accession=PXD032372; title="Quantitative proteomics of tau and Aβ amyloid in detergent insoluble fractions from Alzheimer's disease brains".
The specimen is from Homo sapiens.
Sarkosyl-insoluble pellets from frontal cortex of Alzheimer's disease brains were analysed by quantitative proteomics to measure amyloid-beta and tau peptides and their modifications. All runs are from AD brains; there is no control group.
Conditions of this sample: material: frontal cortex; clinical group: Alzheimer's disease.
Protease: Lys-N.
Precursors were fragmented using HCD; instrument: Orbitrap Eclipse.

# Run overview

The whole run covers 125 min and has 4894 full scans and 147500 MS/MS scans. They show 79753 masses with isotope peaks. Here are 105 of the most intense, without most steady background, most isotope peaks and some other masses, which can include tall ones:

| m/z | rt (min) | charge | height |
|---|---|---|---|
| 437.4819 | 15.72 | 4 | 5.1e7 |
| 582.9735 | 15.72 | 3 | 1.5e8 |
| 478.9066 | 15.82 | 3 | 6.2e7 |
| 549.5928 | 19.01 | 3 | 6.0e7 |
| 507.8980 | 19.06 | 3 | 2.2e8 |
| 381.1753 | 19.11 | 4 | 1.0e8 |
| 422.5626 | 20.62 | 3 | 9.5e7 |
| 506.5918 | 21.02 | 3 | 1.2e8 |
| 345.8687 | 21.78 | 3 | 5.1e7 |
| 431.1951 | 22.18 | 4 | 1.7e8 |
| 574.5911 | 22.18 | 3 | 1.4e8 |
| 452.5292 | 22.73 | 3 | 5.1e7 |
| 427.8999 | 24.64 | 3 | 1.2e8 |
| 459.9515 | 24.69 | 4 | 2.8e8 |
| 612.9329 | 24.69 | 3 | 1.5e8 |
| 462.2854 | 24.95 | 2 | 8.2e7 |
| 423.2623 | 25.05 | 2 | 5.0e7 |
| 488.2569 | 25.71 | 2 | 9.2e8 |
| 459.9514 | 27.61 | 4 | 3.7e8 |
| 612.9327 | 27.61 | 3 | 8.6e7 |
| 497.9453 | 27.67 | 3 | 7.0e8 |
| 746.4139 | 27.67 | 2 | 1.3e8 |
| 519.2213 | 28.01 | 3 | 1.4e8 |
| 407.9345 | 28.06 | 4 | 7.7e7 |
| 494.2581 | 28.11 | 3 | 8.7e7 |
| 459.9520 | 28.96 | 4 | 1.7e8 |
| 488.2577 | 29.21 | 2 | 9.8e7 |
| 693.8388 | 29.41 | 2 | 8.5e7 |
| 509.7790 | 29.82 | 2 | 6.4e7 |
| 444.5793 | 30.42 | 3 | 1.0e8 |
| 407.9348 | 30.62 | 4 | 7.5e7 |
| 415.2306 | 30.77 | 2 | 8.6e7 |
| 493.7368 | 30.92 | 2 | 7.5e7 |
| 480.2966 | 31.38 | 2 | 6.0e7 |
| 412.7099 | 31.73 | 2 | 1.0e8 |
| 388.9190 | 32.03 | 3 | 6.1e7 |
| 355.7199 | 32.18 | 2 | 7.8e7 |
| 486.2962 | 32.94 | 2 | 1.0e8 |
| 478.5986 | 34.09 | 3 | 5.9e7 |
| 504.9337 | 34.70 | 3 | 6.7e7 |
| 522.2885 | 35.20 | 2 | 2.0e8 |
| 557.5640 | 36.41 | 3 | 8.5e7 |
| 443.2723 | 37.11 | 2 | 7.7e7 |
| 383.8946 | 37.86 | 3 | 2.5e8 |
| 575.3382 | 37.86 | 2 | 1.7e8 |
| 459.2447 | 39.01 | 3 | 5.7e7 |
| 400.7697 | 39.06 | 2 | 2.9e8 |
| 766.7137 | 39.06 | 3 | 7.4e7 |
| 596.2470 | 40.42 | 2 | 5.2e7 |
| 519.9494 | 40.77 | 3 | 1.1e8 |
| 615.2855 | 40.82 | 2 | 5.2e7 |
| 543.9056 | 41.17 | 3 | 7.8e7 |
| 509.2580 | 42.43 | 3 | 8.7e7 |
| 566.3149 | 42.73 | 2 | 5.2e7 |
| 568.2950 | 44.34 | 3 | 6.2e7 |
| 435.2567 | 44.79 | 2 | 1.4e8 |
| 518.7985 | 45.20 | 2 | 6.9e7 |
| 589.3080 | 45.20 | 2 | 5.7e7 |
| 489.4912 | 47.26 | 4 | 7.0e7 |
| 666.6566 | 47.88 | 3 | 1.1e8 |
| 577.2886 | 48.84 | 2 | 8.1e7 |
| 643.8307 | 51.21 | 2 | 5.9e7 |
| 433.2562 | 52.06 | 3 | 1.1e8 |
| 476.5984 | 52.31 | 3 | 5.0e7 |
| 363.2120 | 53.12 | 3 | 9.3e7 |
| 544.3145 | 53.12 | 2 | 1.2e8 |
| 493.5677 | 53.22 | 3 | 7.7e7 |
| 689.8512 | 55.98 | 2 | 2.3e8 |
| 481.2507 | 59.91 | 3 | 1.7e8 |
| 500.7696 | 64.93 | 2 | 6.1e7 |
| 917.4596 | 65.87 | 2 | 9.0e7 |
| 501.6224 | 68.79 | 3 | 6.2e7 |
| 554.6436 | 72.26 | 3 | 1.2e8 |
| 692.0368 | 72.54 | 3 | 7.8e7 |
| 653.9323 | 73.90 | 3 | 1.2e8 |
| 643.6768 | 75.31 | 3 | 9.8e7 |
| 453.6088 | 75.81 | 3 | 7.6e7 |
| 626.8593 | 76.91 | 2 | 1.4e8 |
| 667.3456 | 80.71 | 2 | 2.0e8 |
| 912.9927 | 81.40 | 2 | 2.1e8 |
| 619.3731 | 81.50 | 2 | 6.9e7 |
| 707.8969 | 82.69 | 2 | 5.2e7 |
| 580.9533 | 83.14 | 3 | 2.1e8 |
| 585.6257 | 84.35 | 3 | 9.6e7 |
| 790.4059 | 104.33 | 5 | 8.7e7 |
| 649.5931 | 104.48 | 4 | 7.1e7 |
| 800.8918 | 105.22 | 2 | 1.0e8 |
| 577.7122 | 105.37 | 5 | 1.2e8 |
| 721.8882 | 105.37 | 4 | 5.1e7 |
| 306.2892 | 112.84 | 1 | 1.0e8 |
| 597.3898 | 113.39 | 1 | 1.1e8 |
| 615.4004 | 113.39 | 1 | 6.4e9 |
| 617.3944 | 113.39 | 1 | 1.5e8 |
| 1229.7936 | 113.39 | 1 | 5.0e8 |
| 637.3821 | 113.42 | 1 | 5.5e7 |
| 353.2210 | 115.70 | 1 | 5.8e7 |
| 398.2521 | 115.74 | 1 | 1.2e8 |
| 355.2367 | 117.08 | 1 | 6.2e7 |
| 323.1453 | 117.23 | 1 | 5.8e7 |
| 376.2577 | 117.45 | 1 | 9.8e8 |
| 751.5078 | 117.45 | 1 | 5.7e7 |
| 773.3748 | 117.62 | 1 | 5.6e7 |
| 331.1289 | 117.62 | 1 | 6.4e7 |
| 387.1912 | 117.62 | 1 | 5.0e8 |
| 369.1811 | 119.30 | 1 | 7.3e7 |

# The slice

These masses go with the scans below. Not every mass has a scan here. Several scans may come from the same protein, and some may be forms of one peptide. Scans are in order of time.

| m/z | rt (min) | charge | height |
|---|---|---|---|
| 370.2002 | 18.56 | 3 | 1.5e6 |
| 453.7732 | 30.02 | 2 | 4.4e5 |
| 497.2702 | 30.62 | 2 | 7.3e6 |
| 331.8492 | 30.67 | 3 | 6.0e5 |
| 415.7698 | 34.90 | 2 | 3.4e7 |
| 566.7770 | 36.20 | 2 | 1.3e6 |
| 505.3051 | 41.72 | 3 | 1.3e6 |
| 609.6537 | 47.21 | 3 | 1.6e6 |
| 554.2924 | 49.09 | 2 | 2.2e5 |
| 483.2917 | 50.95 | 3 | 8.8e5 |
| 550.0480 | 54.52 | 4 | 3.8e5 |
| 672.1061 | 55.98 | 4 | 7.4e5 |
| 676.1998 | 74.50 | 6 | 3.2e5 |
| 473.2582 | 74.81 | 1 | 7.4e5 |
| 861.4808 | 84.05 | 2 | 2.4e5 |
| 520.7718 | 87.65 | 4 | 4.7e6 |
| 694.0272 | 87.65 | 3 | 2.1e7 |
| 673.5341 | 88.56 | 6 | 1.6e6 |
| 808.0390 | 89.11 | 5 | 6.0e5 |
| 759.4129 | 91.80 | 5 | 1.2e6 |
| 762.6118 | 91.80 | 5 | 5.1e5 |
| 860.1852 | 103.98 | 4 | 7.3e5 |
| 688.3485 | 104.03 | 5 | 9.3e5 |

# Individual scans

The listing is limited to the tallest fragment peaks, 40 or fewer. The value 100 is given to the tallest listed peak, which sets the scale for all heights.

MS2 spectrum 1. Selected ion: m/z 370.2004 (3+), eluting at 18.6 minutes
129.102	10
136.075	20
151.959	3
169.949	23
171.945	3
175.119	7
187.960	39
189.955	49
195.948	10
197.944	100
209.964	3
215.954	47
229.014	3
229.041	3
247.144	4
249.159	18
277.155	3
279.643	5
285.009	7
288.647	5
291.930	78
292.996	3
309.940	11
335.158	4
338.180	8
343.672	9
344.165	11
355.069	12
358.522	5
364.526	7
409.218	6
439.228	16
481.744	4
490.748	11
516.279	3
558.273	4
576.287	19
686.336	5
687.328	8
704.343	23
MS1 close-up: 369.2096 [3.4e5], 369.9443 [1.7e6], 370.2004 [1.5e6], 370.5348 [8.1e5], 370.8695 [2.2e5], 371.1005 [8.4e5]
Annotated peaks: 175.119 [y1] | 338.180 [y2] | 439.228 [y3] | 576.287 [y4] | 288.647 [y4^2] | 704.343 [y5] | 409.218 [y6^2] | 490.748 [y7^2] | 558.273 [y4-H2O] | 279.643 [y4-H2O^2] | 686.336 [y5-H2O] | 343.672 [y5-H2O^2] | 344.165 [y5-NH3^2] | 481.744 [y7-H2O^2] | 516.279 [b4-NH3] | 364.526 [precursor-NH3^3] | 136.075 [imm(Y)]
Leading candidate: KYIQHTYR (prob. 99%)
Source protein: Rho GDP-dissociation inhibitor 1 (ARHGDIA, P52565)

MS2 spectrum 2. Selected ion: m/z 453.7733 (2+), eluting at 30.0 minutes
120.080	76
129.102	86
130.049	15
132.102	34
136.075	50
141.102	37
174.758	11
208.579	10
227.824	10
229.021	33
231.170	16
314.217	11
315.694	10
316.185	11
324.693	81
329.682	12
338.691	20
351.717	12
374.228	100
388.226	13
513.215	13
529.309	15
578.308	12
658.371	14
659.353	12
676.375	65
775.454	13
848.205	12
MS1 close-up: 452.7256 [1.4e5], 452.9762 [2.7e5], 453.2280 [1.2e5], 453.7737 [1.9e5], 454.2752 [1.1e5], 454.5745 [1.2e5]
Annotated peaks: 132.102 [y1] | 231.170 [y2] | 314.217 [b2] | 529.309 [b4] | 676.375 [b5] | 338.691 [b5^2] | 775.454 [b6] | 388.226 [b6^2] | 658.371 [b5-H2O] | 659.353 [b5-NH3] | 329.682 [b5-H2O^2] | 120.080 [imm(F)]
Leading candidate: KK[Carbamidomethyl]QSFVL (prob. 65%)
Source protein: Rho GDP-dissociation inhibitor 1 (ARHGDIA, P52565) (or a close relative), if the peptide is right

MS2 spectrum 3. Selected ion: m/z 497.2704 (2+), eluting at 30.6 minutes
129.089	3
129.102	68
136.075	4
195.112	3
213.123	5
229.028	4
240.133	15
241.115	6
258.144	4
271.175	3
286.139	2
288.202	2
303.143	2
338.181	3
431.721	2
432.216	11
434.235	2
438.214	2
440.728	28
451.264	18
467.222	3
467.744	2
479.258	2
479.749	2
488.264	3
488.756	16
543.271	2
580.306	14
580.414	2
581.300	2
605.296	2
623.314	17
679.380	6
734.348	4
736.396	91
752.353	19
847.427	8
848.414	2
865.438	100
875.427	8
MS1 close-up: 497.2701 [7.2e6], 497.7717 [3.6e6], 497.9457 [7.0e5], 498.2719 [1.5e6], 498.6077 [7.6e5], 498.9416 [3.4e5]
Annotated peaks: 288.202 [y2] | 451.264 [y3] | 580.306 [y4] | 679.380 [y5] | 736.396 [y6] | 865.438 [y7] | 258.144 [b2] | 543.271 [b5] | 431.721 [b7^2] | 271.175 [y2-NH3] | 434.235 [y3-NH3] | 847.427 [y7-H2O] | 848.414 [y7-NH3] | 240.133 [b2-H2O] | 241.115 [b2-NH3] | 488.264 [precursor-H2O^2] | 488.756 [precursor-NH3^2] | 286.139 [int(EGV)] | 136.075 [imm(Y)]
Leading candidate: KEGVEYRI (prob. 99%)
Source protein: Rho GDP-dissociation inhibitor 1 (ARHGDIA, P52565)

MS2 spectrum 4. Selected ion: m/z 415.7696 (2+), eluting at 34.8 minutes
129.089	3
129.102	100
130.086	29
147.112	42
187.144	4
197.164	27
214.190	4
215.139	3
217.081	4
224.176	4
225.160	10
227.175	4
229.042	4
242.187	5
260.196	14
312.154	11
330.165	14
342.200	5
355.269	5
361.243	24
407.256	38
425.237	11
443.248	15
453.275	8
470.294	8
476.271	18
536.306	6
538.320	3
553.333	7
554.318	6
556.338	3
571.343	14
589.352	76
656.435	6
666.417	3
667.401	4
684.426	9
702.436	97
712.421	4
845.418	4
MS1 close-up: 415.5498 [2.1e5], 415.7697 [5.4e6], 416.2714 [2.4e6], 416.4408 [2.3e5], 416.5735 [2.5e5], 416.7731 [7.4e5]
Annotated peaks: 147.112 [y1] | 260.196 [y2] | 361.243 [y3] | 476.271 [y4] | 589.352 [y5] | 702.436 [y6] | 242.187 [b2] | 355.269 [b3] | 470.294 [b4] | 571.343 [b5] | 684.426 [b6] | 129.102 [y1-H2O] | 130.086 [y1-NH3] | 224.176 [b2-H2O] | 225.160 [b2-NH3] | 553.333 [b5-H2O] | 554.318 [b5-NH3] | 666.417 [b6-H2O] | 667.401 [b6-NH3] | 214.190 [a2] | 656.435 [a6] | 407.256 [precursor-NH3^2] | 187.144 [int(TL-CO)] | 215.139 [int(TL)] | 217.081 [int(DT)] | 227.175 [int(LL)] | 312.154 [int(LDT-H2O)] | 330.165 [int(LDT)] | 342.200 [int(LLD)] | 443.248 [int(LLDT)]
Leading candidate: KLLDTLK (prob. 98%)
Source protein: Syntaxin-binding protein 1 (STXBP1, P61764)

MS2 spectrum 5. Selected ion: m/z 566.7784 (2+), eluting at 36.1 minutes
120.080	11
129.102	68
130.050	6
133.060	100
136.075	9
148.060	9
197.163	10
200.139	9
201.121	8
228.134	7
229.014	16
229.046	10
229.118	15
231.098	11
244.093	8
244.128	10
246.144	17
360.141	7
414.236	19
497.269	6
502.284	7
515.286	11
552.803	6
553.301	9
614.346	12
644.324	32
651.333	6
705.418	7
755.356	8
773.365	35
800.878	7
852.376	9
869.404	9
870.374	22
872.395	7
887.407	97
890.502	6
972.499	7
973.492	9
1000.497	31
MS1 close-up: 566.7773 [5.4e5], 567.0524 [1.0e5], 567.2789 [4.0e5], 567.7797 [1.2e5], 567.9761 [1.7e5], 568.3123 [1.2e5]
Annotated peaks: 133.060 [y1] | 246.144 [y2] | 244.128 [b2] | 414.236 [b4] | 515.286 [b5] | 644.324 [b6] | 773.365 [b7] | 887.407 [b8] | 1000.497 [b9] | 228.134 [y2-H2O] | 229.118 [y2-NH3] | 872.395 [y8-NH3] | 497.269 [b5-H2O] | 755.356 [b7-H2O] | 869.404 [b8-H2O] | 870.374 [b8-NH3] | 972.499 [a9] | 231.098 [int(TE)] | 244.093 [int(EN)] | 360.141 [int(TEE)]
Leading candidate: KN[Deamidated]GITEENLN (prob. 99%)
Source protein: Syntaxin-binding protein 1 (STXBP1, P61764)

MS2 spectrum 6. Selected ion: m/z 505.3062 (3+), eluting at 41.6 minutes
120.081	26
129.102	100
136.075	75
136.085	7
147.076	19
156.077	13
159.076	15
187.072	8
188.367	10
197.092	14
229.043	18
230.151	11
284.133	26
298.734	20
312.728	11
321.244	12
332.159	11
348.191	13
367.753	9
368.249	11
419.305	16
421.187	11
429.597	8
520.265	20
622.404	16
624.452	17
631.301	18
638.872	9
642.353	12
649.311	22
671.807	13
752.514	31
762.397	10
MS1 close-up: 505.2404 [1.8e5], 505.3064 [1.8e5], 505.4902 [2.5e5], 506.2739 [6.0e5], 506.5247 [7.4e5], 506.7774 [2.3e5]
Annotated peaks: 348.191 [y3] | 520.265 [y5] | 649.311 [y6] | 762.397 [y7] | 624.452 [b5] | 312.728 [b5^2] | 752.514 [b6] | 631.301 [y6-H2O] | 367.753 [b6-H2O^2] | 368.249 [b6-NH3^2]
Leading candidate: KRLLLQLEATKNS (prob. 90%)
Source protein: Dynactin subunit 2 (DCTN2, Q13561)

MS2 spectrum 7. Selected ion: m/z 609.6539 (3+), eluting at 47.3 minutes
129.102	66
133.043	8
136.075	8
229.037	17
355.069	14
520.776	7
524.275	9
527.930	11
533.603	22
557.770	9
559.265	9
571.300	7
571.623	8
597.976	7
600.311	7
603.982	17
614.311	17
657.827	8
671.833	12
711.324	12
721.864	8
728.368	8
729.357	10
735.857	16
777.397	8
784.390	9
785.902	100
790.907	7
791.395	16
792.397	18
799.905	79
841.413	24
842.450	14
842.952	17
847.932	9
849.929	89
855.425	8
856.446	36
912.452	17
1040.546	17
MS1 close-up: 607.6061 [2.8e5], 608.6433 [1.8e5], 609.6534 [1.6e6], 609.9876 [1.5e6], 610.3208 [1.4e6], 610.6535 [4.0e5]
Annotated peaks: 729.357 [y12^2] | 785.902 [y13^2] | 849.929 [y14^2] | 1040.546 [b9] | 520.776 [b9^2] | 799.905 [b13^2] | 856.446 [b14^2] | 841.413 [y14-NH3^2] | 790.907 [b13-H2O^2] | 791.395 [b13-NH3^2] | 847.932 [b14-NH3^2] | 603.982 [precursor-NH3^3] | 559.265 [int(LRC[Carbamidomethyl]E)] | 133.043 [imm(C(cam))]
Leading candidate: KQLVRDNADLRC[Carbamidomethyl]ELP (prob. 90%)
Source protein: Kinesin heavy chain isoform 5C (KIF5C, O60282) (or a close relative)

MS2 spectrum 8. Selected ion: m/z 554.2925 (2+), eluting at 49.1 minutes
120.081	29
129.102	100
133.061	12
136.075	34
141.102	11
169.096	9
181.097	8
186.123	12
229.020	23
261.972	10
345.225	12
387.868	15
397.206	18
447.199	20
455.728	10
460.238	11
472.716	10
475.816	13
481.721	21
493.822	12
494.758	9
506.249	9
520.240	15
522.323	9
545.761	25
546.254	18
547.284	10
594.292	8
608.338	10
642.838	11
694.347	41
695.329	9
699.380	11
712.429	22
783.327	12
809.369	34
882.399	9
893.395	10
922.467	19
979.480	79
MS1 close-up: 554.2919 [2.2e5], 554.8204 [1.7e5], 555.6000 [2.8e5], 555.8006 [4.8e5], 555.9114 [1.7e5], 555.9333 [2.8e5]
Annotated peaks: 345.225 [y3] | 547.284 [y5] | 694.347 [y6] | 809.369 [y7] | 922.467 [y8] | 979.480 [y9] | 186.123 [b2] | 460.238 [b8^2] | 169.096 [b2-NH3] | 397.206 [b4-NH3] | 120.081 [imm(F)]
Leading candidate: KGLDFSDRIG (prob. 99%)
Source protein: Dynactin subunit 2 (DCTN2, Q13561)

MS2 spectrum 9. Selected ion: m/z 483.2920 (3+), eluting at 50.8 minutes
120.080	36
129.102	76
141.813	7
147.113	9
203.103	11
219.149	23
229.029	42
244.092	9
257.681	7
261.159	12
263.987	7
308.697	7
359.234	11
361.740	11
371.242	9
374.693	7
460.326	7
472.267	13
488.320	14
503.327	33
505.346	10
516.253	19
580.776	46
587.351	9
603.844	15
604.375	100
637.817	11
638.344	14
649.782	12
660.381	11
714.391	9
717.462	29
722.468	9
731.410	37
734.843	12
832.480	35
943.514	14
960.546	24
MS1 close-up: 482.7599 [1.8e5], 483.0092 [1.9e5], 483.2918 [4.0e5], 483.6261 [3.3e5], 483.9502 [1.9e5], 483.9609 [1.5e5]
Annotated peaks: 147.113 [y1] | 503.327 [y4] | 604.375 [y5] | 717.462 [y6] | 359.234 [y6^2] | 832.480 [y7] | 960.546 [y8] | 603.844 [y10^2] | 660.381 [y11^2] | 488.320 [b4] | 308.697 [b5^2] | 731.410 [b6] | 129.102 [y1-H2O] | 587.351 [y5-NH3] | 943.514 [y8-NH3] | 472.267 [y8-NH3^2] | 371.242 [b3-H2O] | 714.391 [b6-NH3] | 460.326 [a4] | 203.103 [int(TT)] | 244.092 [int(QD)] | 261.159 [int(LF)] | 120.080 [imm(F)]
Leading candidate: KLFVQDLTTRVK (prob. 99%)
Source protein: Kinesin heavy chain isoform 5C (KIF5C, O60282)

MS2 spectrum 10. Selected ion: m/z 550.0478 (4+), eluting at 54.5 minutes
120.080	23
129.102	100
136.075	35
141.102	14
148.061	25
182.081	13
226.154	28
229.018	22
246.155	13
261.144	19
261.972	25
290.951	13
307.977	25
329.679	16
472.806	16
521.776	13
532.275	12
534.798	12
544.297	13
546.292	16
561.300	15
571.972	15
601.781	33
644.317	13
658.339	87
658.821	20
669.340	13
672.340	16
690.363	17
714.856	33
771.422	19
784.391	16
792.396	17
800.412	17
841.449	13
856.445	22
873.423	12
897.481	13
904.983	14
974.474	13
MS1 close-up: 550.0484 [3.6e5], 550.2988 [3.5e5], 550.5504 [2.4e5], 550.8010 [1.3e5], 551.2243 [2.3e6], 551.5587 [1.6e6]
Annotated peaks: 148.061 [y1] | 261.144 [y2] | 672.340 [y11^2] | 690.363 [y17^3] | 856.445 [b14^2] | 904.983 [b15^2] | 120.080 [b2-H2O^2] | 226.154 [b4-H2O^2]
Leading candidate: KQLVRDNADLRC[Carbamidomethyl]ELPKLE (prob. 90%)
Source protein: Kinesin heavy chain isoform 5C (KIF5C, O60282) (or a close relative)

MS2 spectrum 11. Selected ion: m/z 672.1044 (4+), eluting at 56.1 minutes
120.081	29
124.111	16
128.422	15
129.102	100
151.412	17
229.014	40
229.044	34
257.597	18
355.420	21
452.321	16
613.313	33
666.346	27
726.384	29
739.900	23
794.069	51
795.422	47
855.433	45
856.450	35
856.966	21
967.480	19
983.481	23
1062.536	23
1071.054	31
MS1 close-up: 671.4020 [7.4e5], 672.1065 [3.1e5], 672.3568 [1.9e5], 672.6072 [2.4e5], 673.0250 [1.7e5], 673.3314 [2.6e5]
Annotated peaks: 613.313 [y5] | 726.384 [y6] | 855.433 [y7] | 983.481 [y8] | 1071.054 [y18^2] | 795.422 [b14^2] | 129.102 [y1-H2O] | 1062.536 [y18-NH3^2]
Leading candidate: KTTTLTTTQRELSQLQELSNHQK (prob. 90%)
Source protein: Kinesin heavy chain isoform 5C (KIF5C, O60282)

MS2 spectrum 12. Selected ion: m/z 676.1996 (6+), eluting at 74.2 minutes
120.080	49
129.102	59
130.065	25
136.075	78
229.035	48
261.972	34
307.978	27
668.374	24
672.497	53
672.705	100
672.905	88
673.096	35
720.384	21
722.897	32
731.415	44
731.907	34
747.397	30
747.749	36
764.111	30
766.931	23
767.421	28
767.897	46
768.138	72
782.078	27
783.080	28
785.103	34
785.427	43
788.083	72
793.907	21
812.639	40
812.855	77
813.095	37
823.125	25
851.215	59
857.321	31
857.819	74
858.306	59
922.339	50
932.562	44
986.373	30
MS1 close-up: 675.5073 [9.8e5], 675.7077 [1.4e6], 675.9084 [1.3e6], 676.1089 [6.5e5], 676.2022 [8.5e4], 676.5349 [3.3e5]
Annotated peaks: 747.397 [y20^3] | 785.103 [y21^3] | 932.562 [b8] | 793.907 [b14^2] | 720.384 [b13-H2O^2]
Leading candidate: KLIQHAQIPPEDSEIITNM[Oxidation]AHLGVPIVTDSTLRRRS (prob. 60%)
Source protein: Syntaxin-binding protein 1 (STXBP1, P61764), if the peptide is right

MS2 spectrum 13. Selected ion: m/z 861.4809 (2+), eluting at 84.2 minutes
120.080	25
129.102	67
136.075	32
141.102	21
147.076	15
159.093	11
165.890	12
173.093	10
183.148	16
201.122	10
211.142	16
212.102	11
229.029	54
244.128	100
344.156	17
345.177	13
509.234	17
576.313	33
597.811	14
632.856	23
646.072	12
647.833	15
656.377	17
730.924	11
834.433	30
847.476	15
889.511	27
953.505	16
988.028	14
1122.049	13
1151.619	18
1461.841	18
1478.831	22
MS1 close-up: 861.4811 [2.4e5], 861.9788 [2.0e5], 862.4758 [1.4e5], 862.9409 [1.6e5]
Annotated peaks: 147.076 [y1] | 244.128 [y2] | 345.177 [y3] | 953.505 [y9] | 656.377 [b5] | 1151.619 [b10] | 576.313 [b10^2] | 632.856 [b11^2] | 1478.831 [b13] | 730.924 [b13-H2O^2] | 159.093 [imm(W)]
Leading candidate: KWEVLIGSTHILTPQ (prob. 99%)
Source protein: Syntaxin-binding protein 1 (STXBP1, P61764)

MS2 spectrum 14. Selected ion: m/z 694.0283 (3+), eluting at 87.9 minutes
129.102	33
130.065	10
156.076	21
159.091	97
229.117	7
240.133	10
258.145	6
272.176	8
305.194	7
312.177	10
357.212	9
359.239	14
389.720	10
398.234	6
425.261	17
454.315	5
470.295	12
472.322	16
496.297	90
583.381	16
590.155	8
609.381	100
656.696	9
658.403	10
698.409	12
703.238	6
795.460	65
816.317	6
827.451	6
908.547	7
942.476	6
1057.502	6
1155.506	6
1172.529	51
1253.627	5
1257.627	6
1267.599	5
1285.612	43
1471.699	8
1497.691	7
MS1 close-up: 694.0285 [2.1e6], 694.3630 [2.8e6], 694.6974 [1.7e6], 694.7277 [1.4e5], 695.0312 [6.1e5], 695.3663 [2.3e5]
Annotated peaks: 156.076 [y1] | 312.177 [y2] | 425.261 [y3] | 496.297 [y4] | 609.381 [y5] | 305.194 [y5^2] | 795.460 [y6] | 398.234 [y6^2] | 908.547 [y7] | 1253.627 [y10] | 1497.691 [y12] | 258.145 [b2] | 357.212 [b3] | 470.295 [b4] | 583.381 [b5] | 698.409 [b6] | 827.451 [b7] | 942.476 [b8] | 1057.502 [b9] | 1172.529 [b10] | 1285.612 [b11] | 1471.699 [b12] | 389.720 [y6-NH3^2] | 240.133 [b2-H2O] | 1155.506 [b10-NH3] | 1267.599 [b11-H2O] | 229.117 [int(EV)] | 454.315 [int(IALR)] | 159.091 [imm(W)]
Leading candidate: KEVLLDEDDDLWIALRH (prob. 99%)
Source protein: Syntaxin-binding protein 1 (STXBP1, P61764)

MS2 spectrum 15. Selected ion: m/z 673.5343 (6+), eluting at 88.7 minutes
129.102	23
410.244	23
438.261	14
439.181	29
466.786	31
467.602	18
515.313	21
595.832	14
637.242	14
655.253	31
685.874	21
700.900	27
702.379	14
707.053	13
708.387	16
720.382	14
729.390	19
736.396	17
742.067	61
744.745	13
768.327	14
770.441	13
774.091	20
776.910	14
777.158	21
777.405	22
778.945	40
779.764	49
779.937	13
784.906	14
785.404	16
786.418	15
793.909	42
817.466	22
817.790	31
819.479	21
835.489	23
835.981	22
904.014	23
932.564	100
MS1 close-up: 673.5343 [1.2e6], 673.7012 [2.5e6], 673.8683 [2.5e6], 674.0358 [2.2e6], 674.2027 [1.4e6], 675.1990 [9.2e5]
Annotated peaks: 438.261 [y7^2] | 595.832 [y10^2] | 700.900 [y12^2] | 467.602 [y12^3] | 778.945 [y14^2] | 835.489 [y15^2] | 904.014 [y16^2] | 708.387 [y19^3] | 742.067 [y20^3] | 779.764 [y21^3] | 819.479 [b7] | 410.244 [b7^2] | 932.564 [b8] | 466.786 [b8^2] | 515.313 [b9^2] | 685.874 [b12^2] | 729.390 [b13^2] | 793.909 [b14^2] | 720.382 [b19^3] | 784.906 [b14-H2O^2] | 785.404 [b14-NH3^2] | 439.181 [int(PPED)] | 655.253 [int(PPEDSE)]
Leading candidate: KLIQHAQIPPEDSEIITNMAHLGVPIVTDSTLRRRS (prob. 90%)
Source protein: Syntaxin-binding protein 1 (STXBP1, P61764)

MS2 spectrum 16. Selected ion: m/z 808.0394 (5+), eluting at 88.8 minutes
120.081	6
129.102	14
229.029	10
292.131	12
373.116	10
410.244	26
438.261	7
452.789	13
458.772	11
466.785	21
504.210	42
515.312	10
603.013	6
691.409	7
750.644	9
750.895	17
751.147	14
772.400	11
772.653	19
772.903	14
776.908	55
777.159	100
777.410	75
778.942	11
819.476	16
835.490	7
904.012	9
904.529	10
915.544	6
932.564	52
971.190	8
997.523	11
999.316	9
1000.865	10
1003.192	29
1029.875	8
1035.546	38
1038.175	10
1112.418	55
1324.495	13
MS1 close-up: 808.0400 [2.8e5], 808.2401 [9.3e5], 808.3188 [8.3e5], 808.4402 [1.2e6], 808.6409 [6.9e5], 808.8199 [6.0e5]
Same neutral mass as scan 15, in a different charge state and at about the same time. Recurring here: scan 15's b7^2, b8, b8^2, b9^2, y7^2, y14^2, y15^2 and y16^2.
Annotated peaks: 438.261 [y7^2] | 778.942 [y14^2] | 835.490 [y15^2] | 904.012 [y16^2] | 603.013 [y16^3] | 1003.192 [y27^3] | 1035.546 [y28^3] | 819.476 [b7] | 410.244 [b7^2] | 932.564 [b8] | 466.785 [b8^2] | 515.312 [b9^2] | 915.544 [b8-NH3]
Leading candidate: KLIQHAQIPPEDSEIITNMAHLGVPIVTDSTLRRRS (prob. 60%)
Source protein: Syntaxin-binding protein 1 (STXBP1, P61764), if the peptide is right

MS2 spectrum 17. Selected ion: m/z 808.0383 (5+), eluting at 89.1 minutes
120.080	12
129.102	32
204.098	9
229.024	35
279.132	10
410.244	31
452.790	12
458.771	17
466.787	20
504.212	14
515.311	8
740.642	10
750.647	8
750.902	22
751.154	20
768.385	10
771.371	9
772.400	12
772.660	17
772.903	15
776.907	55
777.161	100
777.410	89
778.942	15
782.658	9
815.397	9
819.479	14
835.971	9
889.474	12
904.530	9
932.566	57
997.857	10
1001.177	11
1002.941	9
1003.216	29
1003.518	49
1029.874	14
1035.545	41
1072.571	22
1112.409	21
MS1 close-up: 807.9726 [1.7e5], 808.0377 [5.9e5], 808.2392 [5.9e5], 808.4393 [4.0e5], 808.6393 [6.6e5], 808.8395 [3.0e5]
The same neutral mass as scan 15, in a different charge state and at about the same time. Recurring here: that scan's b7, b7^2, b8, b8^2, b9^2 and y14^2.
Annotated peaks: 778.942 [y14^2] | 889.474 [y24^3] | 1035.545 [y28^3] | 819.479 [b7] | 410.244 [b7^2] | 932.566 [b8] | 466.787 [b8^2] | 515.311 [b9^2]
Leading candidate: KLIQHAQIPPEDSEIITNMAHLGVPIVTDSTLRRRS (prob. 60%)
Source protein: Syntaxin-binding protein 1 (STXBP1, P61764), if the peptide is right

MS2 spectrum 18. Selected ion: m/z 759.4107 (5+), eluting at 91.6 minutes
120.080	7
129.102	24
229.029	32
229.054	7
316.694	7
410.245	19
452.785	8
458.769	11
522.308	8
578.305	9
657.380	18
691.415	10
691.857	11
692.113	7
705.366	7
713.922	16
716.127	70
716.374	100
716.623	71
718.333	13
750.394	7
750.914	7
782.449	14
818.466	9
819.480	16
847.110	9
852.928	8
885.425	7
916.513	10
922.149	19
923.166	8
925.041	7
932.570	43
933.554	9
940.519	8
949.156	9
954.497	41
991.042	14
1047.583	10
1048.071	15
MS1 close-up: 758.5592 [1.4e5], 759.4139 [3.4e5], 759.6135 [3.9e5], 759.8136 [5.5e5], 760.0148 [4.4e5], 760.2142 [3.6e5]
Compared with scan 15, this peptide measures about 243.15 Da lighter. Recurring here: that scan's b7, b7^2 and b8. Shifted by that mass, divided by the ion's charge: scan 15's y7^2 to 316.694 (y5^2 here), y14^2 to 657.380 (y12^2 here), y15^2 to 713.922 (y13^2 here), y16^2 to 782.449 (y14^2 here).
Annotated peaks: 316.694 [y5^2] | 657.380 [y12^2] | 713.922 [y13^2] | 782.449 [y14^2] | 940.519 [y17^2] | 991.042 [y18^2] | 1047.583 [y19^2] | 922.149 [y25^3] | 954.497 [y26^3] | 691.415 [b6] | 819.480 [b7] | 410.245 [b7^2] | 932.570 [b8]
Leading candidate: KLIQHAQIPPEDSEIITNMAHLGVPIVTDSTLRR (prob. 90%)
Source protein: Syntaxin-binding protein 1 (STXBP1, P61764)

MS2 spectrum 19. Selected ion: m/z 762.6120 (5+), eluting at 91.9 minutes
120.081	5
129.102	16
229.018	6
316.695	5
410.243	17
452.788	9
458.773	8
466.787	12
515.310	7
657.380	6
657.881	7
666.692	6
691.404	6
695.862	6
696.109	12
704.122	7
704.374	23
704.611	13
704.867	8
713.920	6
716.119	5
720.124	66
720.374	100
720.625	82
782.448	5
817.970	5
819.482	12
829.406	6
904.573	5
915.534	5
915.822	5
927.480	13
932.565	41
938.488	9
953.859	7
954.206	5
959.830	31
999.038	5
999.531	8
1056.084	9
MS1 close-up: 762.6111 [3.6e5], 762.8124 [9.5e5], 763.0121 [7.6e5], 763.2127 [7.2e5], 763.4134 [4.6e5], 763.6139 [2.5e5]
Relative to scan 18, this peptide measures about 16.01 Da heavier. Recurring here: that scan's b7, b7^2, b8, y5^2, y12^2, y13^2 and y14^2. Shifted by that mass, divided by the ion's charge: that scan's y18^2 to 999.038, y25^3 to 927.480, y26^3 to 959.830.
Annotated peaks: 316.695 [y5^2] | 657.380 [y12^2] | 713.920 [y13^2] | 782.448 [y14^2] | 817.970 [y15^2] | 999.038 [y18^2] | 927.480 [y25^3] | 959.830 [y26^3] | 819.482 [b7] | 410.243 [b7^2] | 932.565 [b8] | 466.787 [b8^2] | 515.310 [b9^2] | 915.534 [b8-NH3] | 904.573 [a8] | 657.881 [y12^2 isotope]
Leading candidate: KLIQHAQIPPEDSEIITNM[Oxidation]AHLGVPIVTDSTLRR (prob. 90%)
Source protein: Syntaxin-binding protein 1 (STXBP1, P61764)

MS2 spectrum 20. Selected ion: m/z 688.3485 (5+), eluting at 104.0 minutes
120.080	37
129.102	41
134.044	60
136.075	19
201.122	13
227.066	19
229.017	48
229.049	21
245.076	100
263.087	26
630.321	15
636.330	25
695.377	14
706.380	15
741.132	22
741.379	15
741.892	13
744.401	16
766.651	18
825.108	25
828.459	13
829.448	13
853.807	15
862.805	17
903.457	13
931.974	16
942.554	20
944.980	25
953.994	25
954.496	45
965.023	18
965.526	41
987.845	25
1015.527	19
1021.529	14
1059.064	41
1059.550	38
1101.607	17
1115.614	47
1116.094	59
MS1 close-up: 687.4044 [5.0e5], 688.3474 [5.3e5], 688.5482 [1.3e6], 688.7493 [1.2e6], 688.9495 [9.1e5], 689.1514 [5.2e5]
Annotated peaks: 134.044 [y1] | 263.087 [y2] | 903.457 [b14^2] | 953.994 [b15^2] | 636.330 [b15^3] | 1059.064 [b17^2] | 706.380 [b17^3] | 1115.614 [b18^2] | 825.108 [b20^3] | 862.805 [b21^3] | 987.845 [b24^3] | 1021.529 [b25^3] | 245.076 [y2-H2O] | 954.496 [b8-H2O] | 944.980 [b15-H2O^2] | 201.122 [int(IS)] | 136.075 [imm(Y)]
Leading candidate: KERISEQTYQLSRWTPIIKDIMEDTIED (prob. 90%)
Source protein: Syntaxin-binding protein 1 (STXBP1, P61764)

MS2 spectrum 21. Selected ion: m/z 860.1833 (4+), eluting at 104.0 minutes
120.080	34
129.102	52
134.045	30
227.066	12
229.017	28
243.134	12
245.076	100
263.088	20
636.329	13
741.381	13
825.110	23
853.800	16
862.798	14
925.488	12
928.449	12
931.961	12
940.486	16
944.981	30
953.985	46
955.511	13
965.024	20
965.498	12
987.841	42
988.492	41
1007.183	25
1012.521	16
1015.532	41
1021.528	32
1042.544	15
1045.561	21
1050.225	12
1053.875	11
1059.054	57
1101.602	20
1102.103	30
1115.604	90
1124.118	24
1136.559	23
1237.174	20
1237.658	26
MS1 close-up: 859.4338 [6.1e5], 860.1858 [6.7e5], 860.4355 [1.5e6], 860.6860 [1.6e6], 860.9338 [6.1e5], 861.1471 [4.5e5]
The same neutral mass as scan 20, at another charge and at about the same time. The peaks in common include scan 20's b17^2, b18^2, b20^3, b21^3, b24^3, b25^3, y1 and y2.
Annotated peaks: 134.045 [y1] | 263.088 [y2] | 953.985 [b15^2] | 636.329 [b15^3] | 1059.054 [b17^2] | 1115.604 [b18^2] | 1237.174 [b20^2] | 825.110 [b20^3] | 862.798 [b21^3] | 987.841 [b24^3] | 1021.528 [b25^3] | 245.076 [y2-H2O] | 944.981 [b15-H2O^2] | 243.134 [int(IE)]
Leading candidate: KERISEQTYQLSRWTPIIKDIMEDTIED (prob. 90%)
Source protein: Syntaxin-binding protein 1 (STXBP1, P61764)

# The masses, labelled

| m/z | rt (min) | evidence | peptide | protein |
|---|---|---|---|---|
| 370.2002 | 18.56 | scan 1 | KYIQHTYR | ARHGDIA |
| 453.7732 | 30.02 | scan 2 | KK[Carbamidomethyl]QSFVL (uncertain) | ARHGDIA (or a close relative), if the peptide is right |
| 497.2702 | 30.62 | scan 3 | KEGVEYRI | ARHGDIA |
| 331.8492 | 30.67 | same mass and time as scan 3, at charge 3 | KEGVEYRI | ARHGDIA |
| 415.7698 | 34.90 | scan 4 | KLLDTLK | STXBP1 |
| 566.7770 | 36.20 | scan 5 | KN[Deamidated]GITEENLN | STXBP1 |
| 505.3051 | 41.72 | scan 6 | KRLLLQLEATKNS | DCTN2 |
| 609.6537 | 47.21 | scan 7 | KQLVRDNADLRC[Carbamidomethyl]ELP | KIF5C (or a close relative) |
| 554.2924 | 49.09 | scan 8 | KGLDFSDRIG | DCTN2 |
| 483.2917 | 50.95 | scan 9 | KLFVQDLTTRVK | KIF5C |
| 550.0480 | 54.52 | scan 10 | KQLVRDNADLRC[Carbamidomethyl]ELPKLE | KIF5C (or a close relative) |
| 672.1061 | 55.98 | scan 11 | KTTTLTTTQRELSQLQELSNHQK | KIF5C |
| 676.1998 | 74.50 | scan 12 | KLIQHAQIPPEDSEIITNM[Oxidation]AHLGVPIVTDSTLRRRS (uncertain) | STXBP1, if the peptide is right |
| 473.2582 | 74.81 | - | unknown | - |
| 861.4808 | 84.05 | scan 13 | KWEVLIGSTHILTPQ | STXBP1 |
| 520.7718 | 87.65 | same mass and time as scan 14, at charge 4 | KEVLLDEDDDLWIALRH | STXBP1 |
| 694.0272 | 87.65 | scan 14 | KEVLLDEDDDLWIALRH | STXBP1 |
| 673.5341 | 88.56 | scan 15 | KLIQHAQIPPEDSEIITNMAHLGVPIVTDSTLRRRS | STXBP1 |
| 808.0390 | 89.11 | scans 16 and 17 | KLIQHAQIPPEDSEIITNMAHLGVPIVTDSTLRRRS (uncertain) | STXBP1, if the peptide is right |
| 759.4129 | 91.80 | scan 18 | KLIQHAQIPPEDSEIITNMAHLGVPIVTDSTLRR | STXBP1 |
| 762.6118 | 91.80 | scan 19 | KLIQHAQIPPEDSEIITNM[Oxidation]AHLGVPIVTDSTLRR | STXBP1 |
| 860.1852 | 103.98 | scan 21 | KERISEQTYQLSRWTPIIKDIMEDTIED | STXBP1 |
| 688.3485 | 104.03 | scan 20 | KERISEQTYQLSRWTPIIKDIMEDTIED | STXBP1 |

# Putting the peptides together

- Scans 1 and 3: 2 peptides of Rho GDP-dissociation inhibitor 1 (ARHGDIA, P52565). These scans cover residues 105-112 and 127-134 of its 204 residues. Scan 2 may belong here too.
- Scans 4, 5, 13, 14, 15, 18, 19, 20 and 21: 7 peptides of Syntaxin-binding protein 1 (STXBP1, P61764). These scans cover residues 277-293, 415-460, 465-492 and 562-583 of its 594 residues. Scans 12, 16 and 17 may belong here too.
- Scans 6 and 8: 2 peptides of Dynactin subunit 2 (DCTN2, Q13561). These scans cover residues 65-74 and 175-187 of its 401 residues.
- Scans 7, 9, 10 and 11: 4 peptides of Kinesin heavy chain isoform 5C (KIF5C, O60282). These scans cover residues 522-544, 803-814 and 849-866 of its 957 residues. 2 of the peptides could also come from a close relative.